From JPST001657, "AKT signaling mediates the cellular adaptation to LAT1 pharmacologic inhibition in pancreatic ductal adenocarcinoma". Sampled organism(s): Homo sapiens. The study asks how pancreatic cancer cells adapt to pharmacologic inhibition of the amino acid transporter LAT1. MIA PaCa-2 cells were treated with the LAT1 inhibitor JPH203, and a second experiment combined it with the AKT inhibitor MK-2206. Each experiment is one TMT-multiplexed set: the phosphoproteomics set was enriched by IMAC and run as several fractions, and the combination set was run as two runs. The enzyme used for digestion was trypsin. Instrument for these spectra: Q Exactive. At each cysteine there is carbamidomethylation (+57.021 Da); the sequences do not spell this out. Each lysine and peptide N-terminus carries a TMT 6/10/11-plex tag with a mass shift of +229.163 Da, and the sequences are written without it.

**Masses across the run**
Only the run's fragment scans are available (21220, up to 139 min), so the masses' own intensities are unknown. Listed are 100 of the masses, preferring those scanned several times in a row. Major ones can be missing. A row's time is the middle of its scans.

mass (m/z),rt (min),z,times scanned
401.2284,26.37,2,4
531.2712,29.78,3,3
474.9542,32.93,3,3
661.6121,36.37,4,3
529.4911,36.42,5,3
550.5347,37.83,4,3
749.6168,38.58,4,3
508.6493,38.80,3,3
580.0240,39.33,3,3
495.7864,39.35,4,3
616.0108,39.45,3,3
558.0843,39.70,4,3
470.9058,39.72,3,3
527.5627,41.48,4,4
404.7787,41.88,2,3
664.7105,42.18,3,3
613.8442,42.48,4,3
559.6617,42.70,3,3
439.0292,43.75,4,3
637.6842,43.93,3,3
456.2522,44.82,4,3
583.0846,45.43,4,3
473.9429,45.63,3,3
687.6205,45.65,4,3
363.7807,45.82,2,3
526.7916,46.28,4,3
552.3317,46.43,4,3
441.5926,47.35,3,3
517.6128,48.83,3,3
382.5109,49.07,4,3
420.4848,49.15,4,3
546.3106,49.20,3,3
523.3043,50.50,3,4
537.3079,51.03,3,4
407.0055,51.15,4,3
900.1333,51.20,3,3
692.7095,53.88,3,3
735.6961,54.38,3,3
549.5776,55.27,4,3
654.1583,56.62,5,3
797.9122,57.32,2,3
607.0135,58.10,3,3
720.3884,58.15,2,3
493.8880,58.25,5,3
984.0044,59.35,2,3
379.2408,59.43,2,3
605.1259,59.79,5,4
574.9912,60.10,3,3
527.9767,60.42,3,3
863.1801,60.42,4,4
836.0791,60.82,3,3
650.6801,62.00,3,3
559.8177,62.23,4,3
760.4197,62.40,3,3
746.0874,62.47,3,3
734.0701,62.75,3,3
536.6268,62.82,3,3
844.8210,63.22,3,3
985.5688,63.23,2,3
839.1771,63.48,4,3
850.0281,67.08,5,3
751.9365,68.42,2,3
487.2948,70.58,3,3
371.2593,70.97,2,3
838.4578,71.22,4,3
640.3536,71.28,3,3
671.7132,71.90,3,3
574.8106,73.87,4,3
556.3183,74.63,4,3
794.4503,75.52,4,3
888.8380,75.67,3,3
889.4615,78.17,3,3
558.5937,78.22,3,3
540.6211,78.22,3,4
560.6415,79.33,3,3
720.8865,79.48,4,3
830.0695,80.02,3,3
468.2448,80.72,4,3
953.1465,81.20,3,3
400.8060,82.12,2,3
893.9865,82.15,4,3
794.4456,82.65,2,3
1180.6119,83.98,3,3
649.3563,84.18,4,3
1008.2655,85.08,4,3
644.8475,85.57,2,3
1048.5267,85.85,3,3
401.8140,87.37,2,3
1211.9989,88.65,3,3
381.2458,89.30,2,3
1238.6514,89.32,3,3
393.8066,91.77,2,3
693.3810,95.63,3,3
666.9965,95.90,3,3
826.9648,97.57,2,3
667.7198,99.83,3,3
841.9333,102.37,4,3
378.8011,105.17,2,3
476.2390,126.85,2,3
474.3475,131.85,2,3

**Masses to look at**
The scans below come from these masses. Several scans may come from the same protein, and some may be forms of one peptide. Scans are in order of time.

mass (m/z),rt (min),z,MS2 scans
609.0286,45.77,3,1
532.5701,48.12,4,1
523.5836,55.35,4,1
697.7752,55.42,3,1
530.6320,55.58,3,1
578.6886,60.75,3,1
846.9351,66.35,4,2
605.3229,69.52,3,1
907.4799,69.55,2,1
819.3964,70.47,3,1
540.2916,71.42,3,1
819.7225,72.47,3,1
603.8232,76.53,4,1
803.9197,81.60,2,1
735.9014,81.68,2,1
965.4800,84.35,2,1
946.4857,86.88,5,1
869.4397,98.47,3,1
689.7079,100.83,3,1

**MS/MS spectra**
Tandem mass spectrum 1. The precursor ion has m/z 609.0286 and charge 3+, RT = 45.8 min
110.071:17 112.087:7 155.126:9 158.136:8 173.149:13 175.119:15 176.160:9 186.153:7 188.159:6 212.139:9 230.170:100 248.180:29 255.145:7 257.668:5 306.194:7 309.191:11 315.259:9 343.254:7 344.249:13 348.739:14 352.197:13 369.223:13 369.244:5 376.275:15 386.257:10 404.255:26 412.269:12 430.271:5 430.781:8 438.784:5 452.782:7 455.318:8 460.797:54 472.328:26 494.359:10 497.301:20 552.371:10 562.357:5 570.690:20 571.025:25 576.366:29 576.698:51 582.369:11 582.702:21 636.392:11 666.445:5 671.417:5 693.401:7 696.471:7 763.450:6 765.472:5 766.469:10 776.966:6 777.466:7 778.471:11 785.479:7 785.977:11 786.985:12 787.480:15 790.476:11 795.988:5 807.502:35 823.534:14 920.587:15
Fragment assignments: y1 +R (175.12); y3 +PP (369.22); y5 +PK (823.53); y5^2 (412.27); y6 +P (920.59); y6^2 (460.80); b3^2 +RAG (257.67); b4^2 +P (306.19); y2-NH3 (255.15); y3-NH3 (352.20); y11-H3PO4^2 (671.42); b3-NH3 (497.30); b6-H3PO4 (807.50); b6-H3PO4^2 (404.26); b7-H3PO4^2 (452.78); prec-H3PO4^3 (576.37); internal PPK (552.37); imm(R-NH3) (112.09); tag ion (230.17); prec-H3PO4^3 M+1 (576.70)
Peptide: RAGPLT(ph)PPKPPR (confidence 90%)

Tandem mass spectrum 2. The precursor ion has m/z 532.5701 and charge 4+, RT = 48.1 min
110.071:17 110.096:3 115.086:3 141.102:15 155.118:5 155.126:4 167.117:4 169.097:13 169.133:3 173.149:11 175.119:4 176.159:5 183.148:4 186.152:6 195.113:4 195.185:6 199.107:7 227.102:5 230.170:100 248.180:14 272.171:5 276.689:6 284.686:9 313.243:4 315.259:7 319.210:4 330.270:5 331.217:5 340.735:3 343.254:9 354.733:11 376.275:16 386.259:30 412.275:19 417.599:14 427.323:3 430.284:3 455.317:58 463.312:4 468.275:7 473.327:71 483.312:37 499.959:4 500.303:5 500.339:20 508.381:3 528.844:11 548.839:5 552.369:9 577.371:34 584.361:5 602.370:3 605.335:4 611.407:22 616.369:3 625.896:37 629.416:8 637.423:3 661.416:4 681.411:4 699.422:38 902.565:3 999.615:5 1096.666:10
Fragment assignments: nothing assigned
Peptide: unassigned

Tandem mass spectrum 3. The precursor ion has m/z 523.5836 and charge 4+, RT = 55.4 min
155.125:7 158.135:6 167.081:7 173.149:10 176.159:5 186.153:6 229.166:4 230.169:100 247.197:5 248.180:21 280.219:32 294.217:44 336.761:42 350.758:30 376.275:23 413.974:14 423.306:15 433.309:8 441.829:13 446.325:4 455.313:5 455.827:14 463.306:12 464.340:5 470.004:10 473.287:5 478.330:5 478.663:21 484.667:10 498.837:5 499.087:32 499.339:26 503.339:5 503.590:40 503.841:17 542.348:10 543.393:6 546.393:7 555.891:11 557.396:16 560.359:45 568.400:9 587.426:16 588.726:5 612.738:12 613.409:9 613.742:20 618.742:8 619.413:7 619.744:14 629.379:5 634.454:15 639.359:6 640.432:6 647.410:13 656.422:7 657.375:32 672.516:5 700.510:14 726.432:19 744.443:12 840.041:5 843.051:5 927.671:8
Fragment assignments: y1 +K (376.28); y2 +S (463.31); y3 +P (560.36); b1 +K (587.43); b1^2 (294.22); b2 +I (700.51); b2^2 (350.76); b4^2 +PL (455.83); b5^2 +K (634.45); b5^3 (423.31); y3-H2O (542.35); y4-H3PO4 (629.38); y5-H3PO4 (726.43); y7-NH3^2 (639.36); y8-H3PO4^2 (647.41); a2 (672.52); prec-H3PO4^4 (499.09); internal PLK (568.40); tag ion (230.17); prec-H3PO4^4 M+1 (499.34)
Peptide: KIPLKPS(ph)PSK (confidence 99%)

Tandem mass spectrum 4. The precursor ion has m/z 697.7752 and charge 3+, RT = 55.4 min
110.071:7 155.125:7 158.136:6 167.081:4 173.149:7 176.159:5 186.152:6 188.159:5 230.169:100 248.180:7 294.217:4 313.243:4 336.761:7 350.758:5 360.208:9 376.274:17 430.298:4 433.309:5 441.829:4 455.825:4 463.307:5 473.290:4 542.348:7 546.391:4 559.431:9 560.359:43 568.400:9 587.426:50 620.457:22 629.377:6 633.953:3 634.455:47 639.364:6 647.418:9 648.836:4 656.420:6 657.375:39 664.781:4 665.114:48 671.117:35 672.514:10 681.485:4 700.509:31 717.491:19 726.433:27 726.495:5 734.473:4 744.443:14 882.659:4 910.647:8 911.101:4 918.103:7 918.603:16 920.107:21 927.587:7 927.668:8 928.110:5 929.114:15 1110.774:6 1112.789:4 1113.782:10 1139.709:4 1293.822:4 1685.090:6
Same neutral mass as scan 3, at another charge and at about the same time. Shared peaks include scan 3's b1^2, b2, b2^2, b4^2, b5^2, y1, y2 and y3.
Fragment assignments: y1 +K (376.27); y2 +S (463.31); y3 +P (560.36); b1 +K (587.43); b1^2 (294.22); b2 +I (700.51); b2^2 (350.76); b4 +PL (910.65); b4^2 (455.83); b5^2 +K (634.46); y3-H2O (542.35); y4-H3PO4 (629.38); y5-H3PO4 (726.43); y7-NH3^2 (639.36); y8-H3PO4 (1293.82); y8-H3PO4^2 (647.42); b7-H3PO4^2 (717.49); a1 (559.43); a2 (672.51); prec-H3PO4^3 (665.11); internal PLK (568.40); internal IPLK (681.49); tag ion (230.17)
Peptide: KIPLKPS(ph)PSK (confidence 99%)

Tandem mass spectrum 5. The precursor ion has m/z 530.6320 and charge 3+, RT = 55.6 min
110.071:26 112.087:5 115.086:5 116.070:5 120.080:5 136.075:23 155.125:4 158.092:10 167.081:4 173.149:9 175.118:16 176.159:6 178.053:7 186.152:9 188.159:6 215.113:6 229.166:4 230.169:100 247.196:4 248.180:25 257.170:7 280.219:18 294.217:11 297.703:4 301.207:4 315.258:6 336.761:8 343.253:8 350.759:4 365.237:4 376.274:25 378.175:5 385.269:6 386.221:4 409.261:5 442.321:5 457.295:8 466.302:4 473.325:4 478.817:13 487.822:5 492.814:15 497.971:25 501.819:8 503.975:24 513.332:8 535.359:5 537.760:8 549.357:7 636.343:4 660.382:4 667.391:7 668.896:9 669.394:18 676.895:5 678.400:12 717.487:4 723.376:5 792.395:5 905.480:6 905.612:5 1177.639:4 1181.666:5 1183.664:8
Fragment assignments: y1 +R (175.12); y6 (636.34); y7 +S (723.38); b1^2 +K (294.22); b2^2 +L (350.76); y1-NH3 (158.09); y2-NH3 (215.11); y3-NH3 (378.18); y8-H3PO4 (792.40); y9-H3PO4 (905.48); b3-H3PO4^2 (385.27); b5-H3PO4^2 (457.30); b6-H3PO4^2 (492.81); b7-H3PO4^2 (549.36); prec-H3PO4^3 (497.97); imm(R-NH3) (112.09); imm(Y) (136.08); tag ion (230.17)
Peptide: KLS(ph)SGALYGR (confidence 99%)

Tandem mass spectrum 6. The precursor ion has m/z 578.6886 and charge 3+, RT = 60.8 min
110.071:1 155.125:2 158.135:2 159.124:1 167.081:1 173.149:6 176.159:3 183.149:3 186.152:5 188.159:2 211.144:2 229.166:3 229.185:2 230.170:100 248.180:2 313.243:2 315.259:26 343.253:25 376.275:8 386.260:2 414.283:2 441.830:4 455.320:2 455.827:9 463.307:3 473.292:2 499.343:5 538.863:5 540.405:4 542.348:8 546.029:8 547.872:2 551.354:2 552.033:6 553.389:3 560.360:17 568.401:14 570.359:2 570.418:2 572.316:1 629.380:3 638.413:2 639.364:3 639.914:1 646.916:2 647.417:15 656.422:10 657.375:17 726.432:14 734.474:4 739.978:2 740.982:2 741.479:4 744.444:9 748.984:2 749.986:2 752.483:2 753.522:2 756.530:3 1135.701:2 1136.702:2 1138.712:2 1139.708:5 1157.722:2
Relative to scan 4, the neutral mass is about 357.26 Da lighter. The peaks in common include scan 4's y1, y2 and y3. Shifted by that mass, divided by the ion's charge: that scan's b2 to 343.25 (b1 here), b4 to 553.39 (b3 here), b5^2 to 455.83 (b4^2 here).
Fragment assignments: y1 +K (376.28); y2 +S (463.31); y3 +P (560.36); b1 +I (343.25); b3 +PL (553.39); b4^2 +K (455.83); y3-H2O (542.35); y4-H3PO4 (629.38); y5-H3PO4 (726.43); y7-NH3^2 (639.36); y8-H3PO4^2 (647.42); b6-H3PO4^2 (538.86); a1 (315.26); prec-H3PO4^3 (546.03); internal PLK (568.40); tag ion (230.17)
Peptide: IPLKPS(ph)PSK (confidence 99%)

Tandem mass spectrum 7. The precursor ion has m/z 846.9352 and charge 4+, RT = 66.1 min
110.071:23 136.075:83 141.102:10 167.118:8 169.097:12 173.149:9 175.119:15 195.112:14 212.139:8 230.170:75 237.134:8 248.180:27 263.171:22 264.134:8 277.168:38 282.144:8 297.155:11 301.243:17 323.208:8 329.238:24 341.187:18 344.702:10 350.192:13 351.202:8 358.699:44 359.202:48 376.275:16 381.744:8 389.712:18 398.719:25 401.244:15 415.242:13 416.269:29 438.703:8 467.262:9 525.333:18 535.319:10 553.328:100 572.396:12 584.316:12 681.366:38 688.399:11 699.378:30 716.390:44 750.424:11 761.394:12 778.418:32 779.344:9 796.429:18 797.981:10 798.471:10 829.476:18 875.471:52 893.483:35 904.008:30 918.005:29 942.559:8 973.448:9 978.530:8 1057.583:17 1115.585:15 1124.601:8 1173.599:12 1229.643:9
Fragment assignments: y1 +R (175.12); y3 +PS (359.20); y7 (779.34); y8^2 +P (438.70); y9 +P (973.45); b1 +V (329.24); b2 +S (416.27); b3 +H (553.33); b3^2 (277.17); b4 +Y (716.39); b4^2 (358.70); b5 +I (829.48); b5^2 (415.24); b6 +I (942.56); y6-H3PO4 (584.32); y7-H3PO4 (681.37); y8-H3PO4 (778.42); y8-H3PO4^2 (389.71); y9-H3PO4 (875.47); y23-H3PO4^2 (1115.59); b3-H2O (535.32); a1 (301.24); a3 (525.33); a4 (688.40); internal PA-CO (141.10); internal PP-CO (167.12); internal PA (169.10); internal PP (195.11); internal PPS-H2O (264.13); internal PPS (282.14); internal PAQ (297.16); internal PPGV (351.20); imm(H) (110.07); imm(Y) (136.08); tag ion (230.17)
Peptide: VSHYIINSSGPRPPVPPSPAQPPPGVS(ph)PSR as its M+1 isotope (confidence 80%); or VSHYIIN(deam)S(ph)SGPRPPVPPSPAQPPPGVSPSR (confidence 10%)

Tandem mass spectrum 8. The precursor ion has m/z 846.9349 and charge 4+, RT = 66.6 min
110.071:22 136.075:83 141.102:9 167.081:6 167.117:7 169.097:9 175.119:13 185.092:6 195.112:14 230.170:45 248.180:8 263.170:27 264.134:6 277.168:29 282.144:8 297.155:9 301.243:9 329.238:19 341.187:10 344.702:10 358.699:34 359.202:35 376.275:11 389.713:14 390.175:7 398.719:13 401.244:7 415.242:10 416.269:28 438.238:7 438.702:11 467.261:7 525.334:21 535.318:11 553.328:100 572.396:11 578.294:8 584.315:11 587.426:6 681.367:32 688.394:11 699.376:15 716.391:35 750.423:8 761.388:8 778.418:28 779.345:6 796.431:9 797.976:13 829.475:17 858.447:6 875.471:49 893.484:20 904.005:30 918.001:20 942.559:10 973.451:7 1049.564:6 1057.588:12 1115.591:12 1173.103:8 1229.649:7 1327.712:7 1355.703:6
Fragment assignments: y1 +R (175.12); y3 +PS (359.20); y7 (779.35); y7^2 (390.18); y8^2 +P (438.70); y9 +P (973.45); b1 +V (329.24); b2 +S (416.27); b3 +H (553.33); b3^2 (277.17); b4 +Y (716.39); b4^2 (358.70); b5 +I (829.48); b5^2 (415.24); b6 +I (942.56); y6-H3PO4 (584.32); y7-H3PO4 (681.37); y8-H3PO4 (778.42); y8-H3PO4^2 (389.71); y9-H3PO4 (875.47); y9-H3PO4^2 (438.24); y14-H3PO4 (1355.70); y23-H3PO4^2 (1115.59); b3-H2O (535.32); b18-NH3^2 (1049.56); a1 (301.24); a3 (525.33); a4 (688.39); internal PA-CO (141.10); internal PS-H2O (167.08); internal PP-CO (167.12); internal PA (169.10); internal PS (185.09); internal PP (195.11); internal PPS-H2O (264.13); internal PPS (282.14); internal PAQ (297.16); internal PPSPAQ (578.29); imm(H) (110.07); imm(Y) (136.08); tag ion (230.17)
Peptide: VSHYIINSSGPRPPVPPSPAQPPPGVS(ph)PSR as its M+1 isotope (confidence 90%)

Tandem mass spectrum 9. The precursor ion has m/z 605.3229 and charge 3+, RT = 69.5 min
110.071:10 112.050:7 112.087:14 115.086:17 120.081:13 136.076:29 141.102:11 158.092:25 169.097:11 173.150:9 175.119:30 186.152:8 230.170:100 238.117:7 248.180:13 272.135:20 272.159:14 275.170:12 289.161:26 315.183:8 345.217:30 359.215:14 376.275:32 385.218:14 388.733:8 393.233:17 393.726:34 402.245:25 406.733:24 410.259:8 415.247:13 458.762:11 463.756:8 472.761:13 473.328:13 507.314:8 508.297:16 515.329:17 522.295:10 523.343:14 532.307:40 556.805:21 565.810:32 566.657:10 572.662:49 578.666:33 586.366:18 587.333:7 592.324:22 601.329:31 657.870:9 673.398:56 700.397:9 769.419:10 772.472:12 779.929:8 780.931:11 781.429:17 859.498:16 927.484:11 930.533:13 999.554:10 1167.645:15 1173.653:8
Fragment assignments: y1 +R (175.12); y3 +GG (289.16); y4 +I (402.25); y5 +L (515.33); y6 +A (586.37); y7 +S (673.40); y8 +V (772.47); y9 +S (859.50); y10 +A (930.53); b1 +Y (393.23); b2^2 +R (275.17); b4^2 +PA (359.22); y1-NH3 (158.09); y3-NH3 (272.14); y4-NH3 (385.22); y11-H3PO4 (999.55); y13-H3PO4 (1167.65); b2-NH3 (532.31); b3-NH3^2 (315.18); b4-NH3 (700.40); b5-H3PO4^2 (393.73); b7-H3PO4^2 (472.76); b8-H3PO4^2 (522.30); b9-H3PO4^2 (565.81); b10-H3PO4^2 (601.33); b11-H3PO4^2 (657.87); prec-H3PO4^3 (572.66); internal PA-CO (141.10); internal PA (169.10); internal SAL (272.16); imm(R-NH3) (112.09); imm(Y) (136.08); tag ion (230.17)
Peptide: YRPAS(ph)ASVSALIGGR (confidence 99%)

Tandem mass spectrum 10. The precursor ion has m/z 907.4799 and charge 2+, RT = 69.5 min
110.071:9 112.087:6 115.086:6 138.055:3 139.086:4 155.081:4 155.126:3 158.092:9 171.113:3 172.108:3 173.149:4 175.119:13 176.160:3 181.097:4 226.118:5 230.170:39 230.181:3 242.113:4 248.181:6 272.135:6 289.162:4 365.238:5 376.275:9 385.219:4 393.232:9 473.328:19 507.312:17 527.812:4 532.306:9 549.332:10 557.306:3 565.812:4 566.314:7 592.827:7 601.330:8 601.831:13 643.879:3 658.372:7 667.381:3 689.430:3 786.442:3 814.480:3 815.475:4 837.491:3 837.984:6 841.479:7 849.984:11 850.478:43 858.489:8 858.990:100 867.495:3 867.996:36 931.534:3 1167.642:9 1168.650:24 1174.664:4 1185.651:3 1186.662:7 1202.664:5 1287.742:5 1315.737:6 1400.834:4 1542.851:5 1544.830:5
Fragment assignments: y1 +R (175.12); y3 +GG (289.16); b1 +Y (393.23); b2 +R (549.33); y1-NH3 (158.09); y3-NH3 (272.14); y4-NH3 (385.22); y9-H3PO4 (841.48); y13-H3PO4 (1167.64); b2-NH3 (532.31); b5-H2O (786.44); b9-H3PO4^2 (565.81); b10-H3PO4^2 (601.33); a1 (365.24); prec-H3PO4^2 (858.49); imm(R-NH3) (112.09); tag ion (230.17)
Peptide: YRPASASVS(ph)ALIGGR (confidence 45%); or YRPASAS(ph)VSALIGGR (confidence 35%); or YRPAS(ph)ASVSALIGGR (confidence 15%)

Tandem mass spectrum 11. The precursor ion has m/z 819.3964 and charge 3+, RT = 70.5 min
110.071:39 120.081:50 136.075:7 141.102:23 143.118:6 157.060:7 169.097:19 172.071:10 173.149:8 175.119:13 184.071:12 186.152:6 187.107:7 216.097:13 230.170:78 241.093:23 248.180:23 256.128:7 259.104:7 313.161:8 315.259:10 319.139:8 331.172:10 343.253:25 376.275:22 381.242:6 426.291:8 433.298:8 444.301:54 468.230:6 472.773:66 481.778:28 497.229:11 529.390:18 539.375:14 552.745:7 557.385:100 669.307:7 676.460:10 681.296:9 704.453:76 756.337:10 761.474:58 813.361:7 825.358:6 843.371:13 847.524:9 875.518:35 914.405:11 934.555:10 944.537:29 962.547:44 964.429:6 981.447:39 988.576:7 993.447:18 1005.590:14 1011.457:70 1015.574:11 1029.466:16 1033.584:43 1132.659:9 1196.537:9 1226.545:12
Fragment assignments: y1 +R (175.12); b1 +L (343.25); b2 +T (444.30); b3 +I (557.39); b4 +F (704.45); b5 +G (761.47); b6 +N (875.52); b7 +S (962.55); b8 +A (1033.58); b9 +V (1132.66); y3-H3PO4 (331.17); y4-H3PO4 (468.23); y6-H3PO4 (669.31); y7-H3PO4 (756.34); y8-H3PO4 (843.37); y9-H3PO4 (914.41); y10-H3PO4 (1011.46); y12-H3PO4 (1226.55); b2-H2O (426.29); b3-H2O (539.38); b7-H2O (944.54); b8-H2O (1015.57); a1 (315.26); a3 (529.39); a4 (676.46); a6 (847.52); a7 (934.56); a8 (1005.59); internal PA-CO (141.10); internal PA (169.10); internal GN (172.07); internal VS (187.11); internal SQ (216.10); internal GNS-H2O (241.09); internal PAS (256.13); internal GNS (259.10); internal FGN (319.14); imm(H) (110.07); imm(F) (120.08); tag ion (230.17)
Peptide: LTIFGNSAVSQPASSSNHSS(ph)R (confidence 50%); or LTIFGNSAVSQPASSSNHS(ph)SR (confidence 45%)

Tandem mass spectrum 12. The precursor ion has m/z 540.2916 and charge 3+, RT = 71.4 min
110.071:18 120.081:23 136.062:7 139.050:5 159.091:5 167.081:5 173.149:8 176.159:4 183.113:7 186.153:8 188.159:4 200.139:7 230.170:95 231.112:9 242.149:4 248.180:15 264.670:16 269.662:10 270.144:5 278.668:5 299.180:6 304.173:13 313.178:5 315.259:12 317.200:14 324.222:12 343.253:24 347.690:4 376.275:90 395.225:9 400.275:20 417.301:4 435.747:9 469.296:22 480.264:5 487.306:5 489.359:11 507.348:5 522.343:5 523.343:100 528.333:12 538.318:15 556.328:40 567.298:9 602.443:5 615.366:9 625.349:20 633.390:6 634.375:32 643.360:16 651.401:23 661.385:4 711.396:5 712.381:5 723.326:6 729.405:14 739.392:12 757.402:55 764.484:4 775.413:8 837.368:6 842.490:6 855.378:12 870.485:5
Fragment assignments: y1 +K (376.28); y2 +F (523.34); y3 +Q (651.40); y4 +L (764.48); b1 +L (343.25); b2 +G (400.28); b3 +S (487.31); b6 +S(ph)SN (855.38); y3-H2O (633.39); y3-NH3 (634.38); b3-H2O (469.30); b4-H3PO4 (556.33); b5-H3PO4 (643.36); b5-H2O (723.33); b6-H3PO4 (757.40); b6-H2O (837.37); b7-H3PO4 (870.49); a1 (315.26); internal LQ (242.15); imm(F) (120.08); tag ion (230.17)
Peptide: LGSS(ph)SNLQFK (confidence 65%); or LGS(ph)SSNLQFK (confidence 30%)

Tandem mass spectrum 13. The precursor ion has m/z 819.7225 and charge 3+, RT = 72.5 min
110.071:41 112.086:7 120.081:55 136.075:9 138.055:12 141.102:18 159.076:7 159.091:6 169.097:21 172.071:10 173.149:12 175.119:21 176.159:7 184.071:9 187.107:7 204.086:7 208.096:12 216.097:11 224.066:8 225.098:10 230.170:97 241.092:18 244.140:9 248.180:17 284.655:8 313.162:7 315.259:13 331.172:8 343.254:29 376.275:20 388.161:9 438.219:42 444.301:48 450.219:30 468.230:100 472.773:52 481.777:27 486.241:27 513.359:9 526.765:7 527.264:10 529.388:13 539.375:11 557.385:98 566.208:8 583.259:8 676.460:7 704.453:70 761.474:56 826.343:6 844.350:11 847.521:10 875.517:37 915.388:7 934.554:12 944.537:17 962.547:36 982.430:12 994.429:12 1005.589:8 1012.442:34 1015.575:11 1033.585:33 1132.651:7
Fragment assignments: y1 +R (175.12); y4 +HSS (486.24); b1 +L (343.25); b2 +T (444.30); b3 +I (557.39); b4 +F (704.45); b5 +G (761.47); b6 +N (875.52); b7 +S (962.55); b8 +A (1033.59); b9 +V (1132.65); y2-H2O (244.14); y3-H2O (331.17); y4-H2O (468.23); y5-H2O (583.26); y8-H3PO4 (844.35); y9-H3PO4 (915.39); y10-H3PO4 (1012.44); b3-H2O (539.38); b7-H2O (944.54); b8-H2O (1015.58); a1 (315.26); a3 (529.39); a4 (676.46); a6 (847.52); a7 (934.55); a8 (1005.59); internal PA-CO (141.10); internal SA (159.08); internal PA (169.10); internal GN (172.07); internal VS (187.11); internal SQ (216.10); internal HS (225.10); imm(H) (110.07); imm(R-NH3) (112.09); imm(F) (120.08); tag ion (230.17)
Peptide: LTIFGNSAVSQPAS(ph)SSN(deam)HSSR (confidence 90%)

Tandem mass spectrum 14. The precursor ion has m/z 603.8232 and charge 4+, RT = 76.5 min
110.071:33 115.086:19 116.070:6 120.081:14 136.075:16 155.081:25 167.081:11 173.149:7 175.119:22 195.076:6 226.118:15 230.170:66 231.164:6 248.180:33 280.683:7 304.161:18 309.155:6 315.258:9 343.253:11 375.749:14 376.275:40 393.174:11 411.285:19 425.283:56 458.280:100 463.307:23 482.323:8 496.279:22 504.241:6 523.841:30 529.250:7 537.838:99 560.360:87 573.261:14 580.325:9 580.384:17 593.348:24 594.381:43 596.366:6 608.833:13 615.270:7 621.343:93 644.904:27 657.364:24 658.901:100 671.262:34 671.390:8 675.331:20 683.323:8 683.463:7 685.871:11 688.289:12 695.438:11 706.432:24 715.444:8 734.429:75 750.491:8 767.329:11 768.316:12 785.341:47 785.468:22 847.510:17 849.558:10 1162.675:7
Fragment assignments: y1 +K (376.28); y2 +S (463.31); y3 +P (560.36); y3^2 (280.68); y5 +PQ (785.47); b1 +I (343.25); b2 +D (458.28); b3 +Y (621.34); b4 +L (734.43); b5 +L (847.51); y4-NH3 (671.39); y7-H3PO4^2 (496.28); y9-H3PO4^2 (580.33); y10-H3PO4^2 (608.83); y11-H3PO4^2 (657.36); y12-H3PO4^2 (685.87); a1 (315.26); a3 (593.35); a4 (706.43); internal PG (155.08); internal PQ (226.12); internal PGPG (309.16); imm(H) (110.07); imm(Y) (136.08); tag ion (230.17)
Peptide: IDYLLPGPGPAHS(ph)PQPSK (confidence 99%)

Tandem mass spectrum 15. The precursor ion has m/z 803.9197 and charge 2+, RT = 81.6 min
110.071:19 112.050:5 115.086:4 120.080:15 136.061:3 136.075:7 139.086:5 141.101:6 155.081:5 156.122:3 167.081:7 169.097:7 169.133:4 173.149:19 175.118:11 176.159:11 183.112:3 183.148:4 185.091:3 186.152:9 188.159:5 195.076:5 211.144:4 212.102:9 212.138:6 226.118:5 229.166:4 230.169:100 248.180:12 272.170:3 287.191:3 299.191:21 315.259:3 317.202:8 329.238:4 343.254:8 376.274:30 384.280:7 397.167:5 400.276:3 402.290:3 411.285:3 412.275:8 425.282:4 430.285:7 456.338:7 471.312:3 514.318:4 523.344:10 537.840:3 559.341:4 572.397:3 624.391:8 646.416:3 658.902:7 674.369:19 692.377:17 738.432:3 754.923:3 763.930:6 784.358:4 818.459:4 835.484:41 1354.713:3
Fragment assignments: y1 +K (376.27); y2 +F (523.34); y3 +T (624.39); y4 +N (738.43); y5 +P (835.48); b1 +S(ph) (397.17); y5-NH3 (818.46); b2-H3PO4 (412.28); b3-H3PO4 (559.34); b4-H3PO4 (674.37); prec-H3PO4^2 (754.92); imm(F) (120.08); tag ion (230.17)
Peptide: S(ph)IFDPNTFK (confidence 99%)

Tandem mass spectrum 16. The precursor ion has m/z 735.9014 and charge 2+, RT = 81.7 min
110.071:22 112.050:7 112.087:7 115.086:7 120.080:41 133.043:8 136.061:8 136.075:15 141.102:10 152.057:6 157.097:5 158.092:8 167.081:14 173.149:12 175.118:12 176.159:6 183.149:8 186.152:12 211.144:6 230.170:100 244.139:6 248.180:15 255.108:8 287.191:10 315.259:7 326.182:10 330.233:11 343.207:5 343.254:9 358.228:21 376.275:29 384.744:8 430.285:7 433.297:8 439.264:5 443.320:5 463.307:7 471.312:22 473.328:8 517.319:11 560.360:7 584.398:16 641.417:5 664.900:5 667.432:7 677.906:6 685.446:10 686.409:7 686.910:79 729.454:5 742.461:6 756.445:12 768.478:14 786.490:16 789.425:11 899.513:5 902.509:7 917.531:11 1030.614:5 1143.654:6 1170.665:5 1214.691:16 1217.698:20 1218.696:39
Fragment assignments: y1 +R (175.12); b1 +G (287.19); b2 +A (358.23); b3 +I (471.31); b4 +L (584.40); b5 +T (685.45); b6 +T (786.49); b7 +M (917.53); b8 +L (1030.61); y1-NH3 (158.09); y2-H3PO4 (244.14); y3-H3PO4 (343.21); y7-H3PO4 (789.43); y8-H3PO4 (902.51); b5-H2O (667.43); b6-H2O (768.48); b7-H2O (899.51); a2 (330.23); a3 (443.32); prec-H3PO4^2 (686.91); imm(R-NH3) (112.09); tag ion (230.17)
Peptide: GAILTTMLVS(ph)R (confidence 99%)

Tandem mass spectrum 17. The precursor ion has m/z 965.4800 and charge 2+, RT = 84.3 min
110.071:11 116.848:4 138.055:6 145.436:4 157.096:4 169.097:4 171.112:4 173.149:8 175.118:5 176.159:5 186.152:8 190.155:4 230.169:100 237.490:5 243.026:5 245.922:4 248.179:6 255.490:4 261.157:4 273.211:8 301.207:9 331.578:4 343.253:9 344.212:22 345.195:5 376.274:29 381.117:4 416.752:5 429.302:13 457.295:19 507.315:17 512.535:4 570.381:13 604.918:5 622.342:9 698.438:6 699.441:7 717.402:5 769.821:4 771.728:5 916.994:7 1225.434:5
Fragment assignments: y1 +K (376.27); y2 +M (507.32); y3 +D (622.34); b1 +N (344.21); b2 +L (457.30); b3 +L (570.38); b4 +Q (698.44); a2 (429.30); tag ion (230.17)
Peptide: NLLQQS(ph)WEDMK (confidence 99%)

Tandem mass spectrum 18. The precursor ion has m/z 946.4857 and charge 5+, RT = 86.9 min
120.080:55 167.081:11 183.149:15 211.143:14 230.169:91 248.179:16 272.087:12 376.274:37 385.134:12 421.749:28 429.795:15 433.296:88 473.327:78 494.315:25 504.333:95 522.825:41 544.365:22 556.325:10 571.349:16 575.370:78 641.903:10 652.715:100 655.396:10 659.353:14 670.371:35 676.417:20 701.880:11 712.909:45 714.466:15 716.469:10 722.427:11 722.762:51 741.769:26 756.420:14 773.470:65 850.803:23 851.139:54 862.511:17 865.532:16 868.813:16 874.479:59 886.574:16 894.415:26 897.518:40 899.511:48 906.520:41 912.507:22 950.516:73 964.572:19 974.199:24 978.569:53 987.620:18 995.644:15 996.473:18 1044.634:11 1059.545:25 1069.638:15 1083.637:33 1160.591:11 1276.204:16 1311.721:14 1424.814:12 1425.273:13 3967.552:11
Fragment assignments: y1 +K (376.27); y2 +G (433.30); y3 +A (504.33); y4 +A (575.37); y5 +T (676.42); y6 +P (773.47); b2 +KE (716.47); b4 +GI (886.57); b5 +T (987.62); b5^2 (494.32); b6 +G (1044.63); b6^2 (522.83); b7^2 +P (571.35); b9^2 +PA (655.40); b10 +D (1424.81); b10^2 (712.91); b11^2 +S (756.42); b13^2 +SK (978.57); b13^3 (652.72); b15^2 +PI (1083.64); b15^3 (722.76); b16^3 +G (741.77); b19^3 +PDD (850.80); b20^3 +A (874.48); b22^2 +ID (1425.27); b22^3 (950.52); b23^3 +A (974.20); y7-H3PO4^2 (421.75); y8-H3PO4 (899.51); y9-H3PO4 (1059.55); y10-H3PO4 (1160.59); internal PI-CO (183.15); internal PI (211.14); internal GPDD (385.13); imm(F) (120.08); tag ion (230.17); b19^3 M+1 (851.14)
Peptide: KEGITGPPADSSKPIGPDDAIDALSSDFTCGS(ph)PTAAGK as its M+1 isotope (confidence 99%)

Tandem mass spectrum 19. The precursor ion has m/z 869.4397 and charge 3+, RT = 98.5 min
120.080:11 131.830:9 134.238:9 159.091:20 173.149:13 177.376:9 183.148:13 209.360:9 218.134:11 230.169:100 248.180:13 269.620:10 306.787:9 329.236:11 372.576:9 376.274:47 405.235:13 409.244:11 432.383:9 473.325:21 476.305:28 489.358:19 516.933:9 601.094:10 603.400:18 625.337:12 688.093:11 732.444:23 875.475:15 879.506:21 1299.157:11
Fragment assignments: y1 +K (376.27); y2 +I (489.36); y3 +N (603.40); y4 +E (732.44); y5 +F (879.51); b1 +V (329.24); b2 +F (476.31); b6 (875.48); imm(F) (120.08); imm(W) (159.09); tag ion (230.17)
Peptide: VFPQSSS(ph)WSGQNIFENIK (confidence 45%); or VFPQSSSWS(ph)GQNIFENIK (confidence 35%)

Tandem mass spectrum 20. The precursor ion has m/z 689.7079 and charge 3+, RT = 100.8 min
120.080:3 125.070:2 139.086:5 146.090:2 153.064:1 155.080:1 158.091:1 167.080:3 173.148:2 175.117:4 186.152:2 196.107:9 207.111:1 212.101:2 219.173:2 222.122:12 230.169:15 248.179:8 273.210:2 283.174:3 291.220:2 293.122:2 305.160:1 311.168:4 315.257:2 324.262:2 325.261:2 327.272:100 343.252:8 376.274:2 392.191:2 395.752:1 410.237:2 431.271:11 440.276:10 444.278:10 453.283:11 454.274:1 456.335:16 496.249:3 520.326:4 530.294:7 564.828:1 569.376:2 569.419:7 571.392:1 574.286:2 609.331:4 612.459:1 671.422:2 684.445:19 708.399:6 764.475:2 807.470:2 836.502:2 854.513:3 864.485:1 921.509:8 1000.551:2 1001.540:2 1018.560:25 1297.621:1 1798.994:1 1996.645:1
Fragment assignments: y1 +R (175.12); y4 +SSF (496.25); y5 +L (609.33); y6 +V (708.40); y7 +V (807.47); y8 +G (864.49); y9 +G (921.51); y10 +P (1018.56); b1 +L (343.25); b2 +L (456.34); b3 +L (569.42); b4 +D (684.45); y1-NH3 (158.09); y2-NH3 (305.16); y3-NH3 (392.19); y3-H2O^2 (196.11); y10-H2O (1000.55); y10-NH3 (1001.54); b6-H3PO4 (854.51); a1 (315.26); internal PGG (212.10); internal PGGV (311.17); internal PGGVV (410.24); imm(F) (120.08); tag ion (230.17)
Peptide: LLLDTS(ph)PPGGVVLSSFR (confidence 80%); or LLLDT(ph)SPPGGVVLSSFR (confidence 15%)

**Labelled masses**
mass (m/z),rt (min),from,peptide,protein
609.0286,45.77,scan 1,RAGPLT(ph)PPKPPR,DLG5
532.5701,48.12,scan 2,unlabelled,-
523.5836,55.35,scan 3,KIPLKPS(ph)PSK,PIP5K1A (or a close relative)
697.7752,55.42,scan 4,KIPLKPS(ph)PSK,PIP5K1A (or a close relative)
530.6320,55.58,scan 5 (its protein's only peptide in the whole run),KLS(ph)SGALYGR,SPATA7 (rests on one peptide)
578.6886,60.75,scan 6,IPLKPS(ph)PSK,PIP5K1A (or a close relative)
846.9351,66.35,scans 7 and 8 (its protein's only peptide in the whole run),VSHYIINSSGPRPPVPPSPAQPPPGVS(ph)PSR as its M+1 isotope,CRK (rests on one peptide)
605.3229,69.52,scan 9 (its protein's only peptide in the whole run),YRPAS(ph)ASVSALIGGR,a variant or close relative of CRK (rests on one peptide)
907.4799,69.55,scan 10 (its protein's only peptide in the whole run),YRPASASVS(ph)ALIGGR (site uncertain),a variant or close relative of CRK (rests on one peptide)
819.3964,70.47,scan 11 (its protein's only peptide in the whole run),LTIFGNSAVSQPASSSNHSS(ph)R (site uncertain),NEDD4 (rests on one peptide)
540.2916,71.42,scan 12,LGSS(ph)SNLQFK (site uncertain),DLG5
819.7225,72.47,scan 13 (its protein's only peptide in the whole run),LTIFGNSAVSQPAS(ph)SSN(deam)HSSR,NEDD4 (rests on one peptide)
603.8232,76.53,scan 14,IDYLLPGPGPAHS(ph)PQPSK,DLG5
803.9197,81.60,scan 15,S(ph)IFDPNTFK,DLG5
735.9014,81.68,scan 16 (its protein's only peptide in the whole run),GAILTTMLVS(ph)R,CAMK2G (rests on one peptide)
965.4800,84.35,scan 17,NLLQQS(ph)WEDMK,DLG5
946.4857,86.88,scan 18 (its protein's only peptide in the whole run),KEGITGPPADSSKPIGPDDAIDALSSDFTCGS(ph)PTAAGK as its M+1 isotope,CAST (rests on one peptide)
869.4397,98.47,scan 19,VFPQSSS(ph)WSGQNIFENIK (only a guess),"DLG5, if the peptide is right"
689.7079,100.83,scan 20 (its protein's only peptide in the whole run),LLLDTS(ph)PPGGVVLSSFR (site uncertain),RGL2 (rests on one peptide)

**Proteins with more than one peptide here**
- Scans 1, 12, 14, 15 and 17: 5 peptides of Disks large homolog 5 (DLG5, Q8TDM6). These scans cover residues 259-269, 972-980, 988-1017 and 1261-1270 of its 1919 residues. Scan 19 may belong here too.
- Scans 3, 4 and 6: 2 peptides of Phosphatidylinositol 4-phosphate 5-kinase type-1 alpha (PIP5K1A, Q99755). These scans cover residues 452-461 of its 562 residues. Each could also come from a close relative.
- Scans 7, 8, 9 and 10: 2 peptides of Adapter molecule crk (CRK, P46108) or of its close relatives.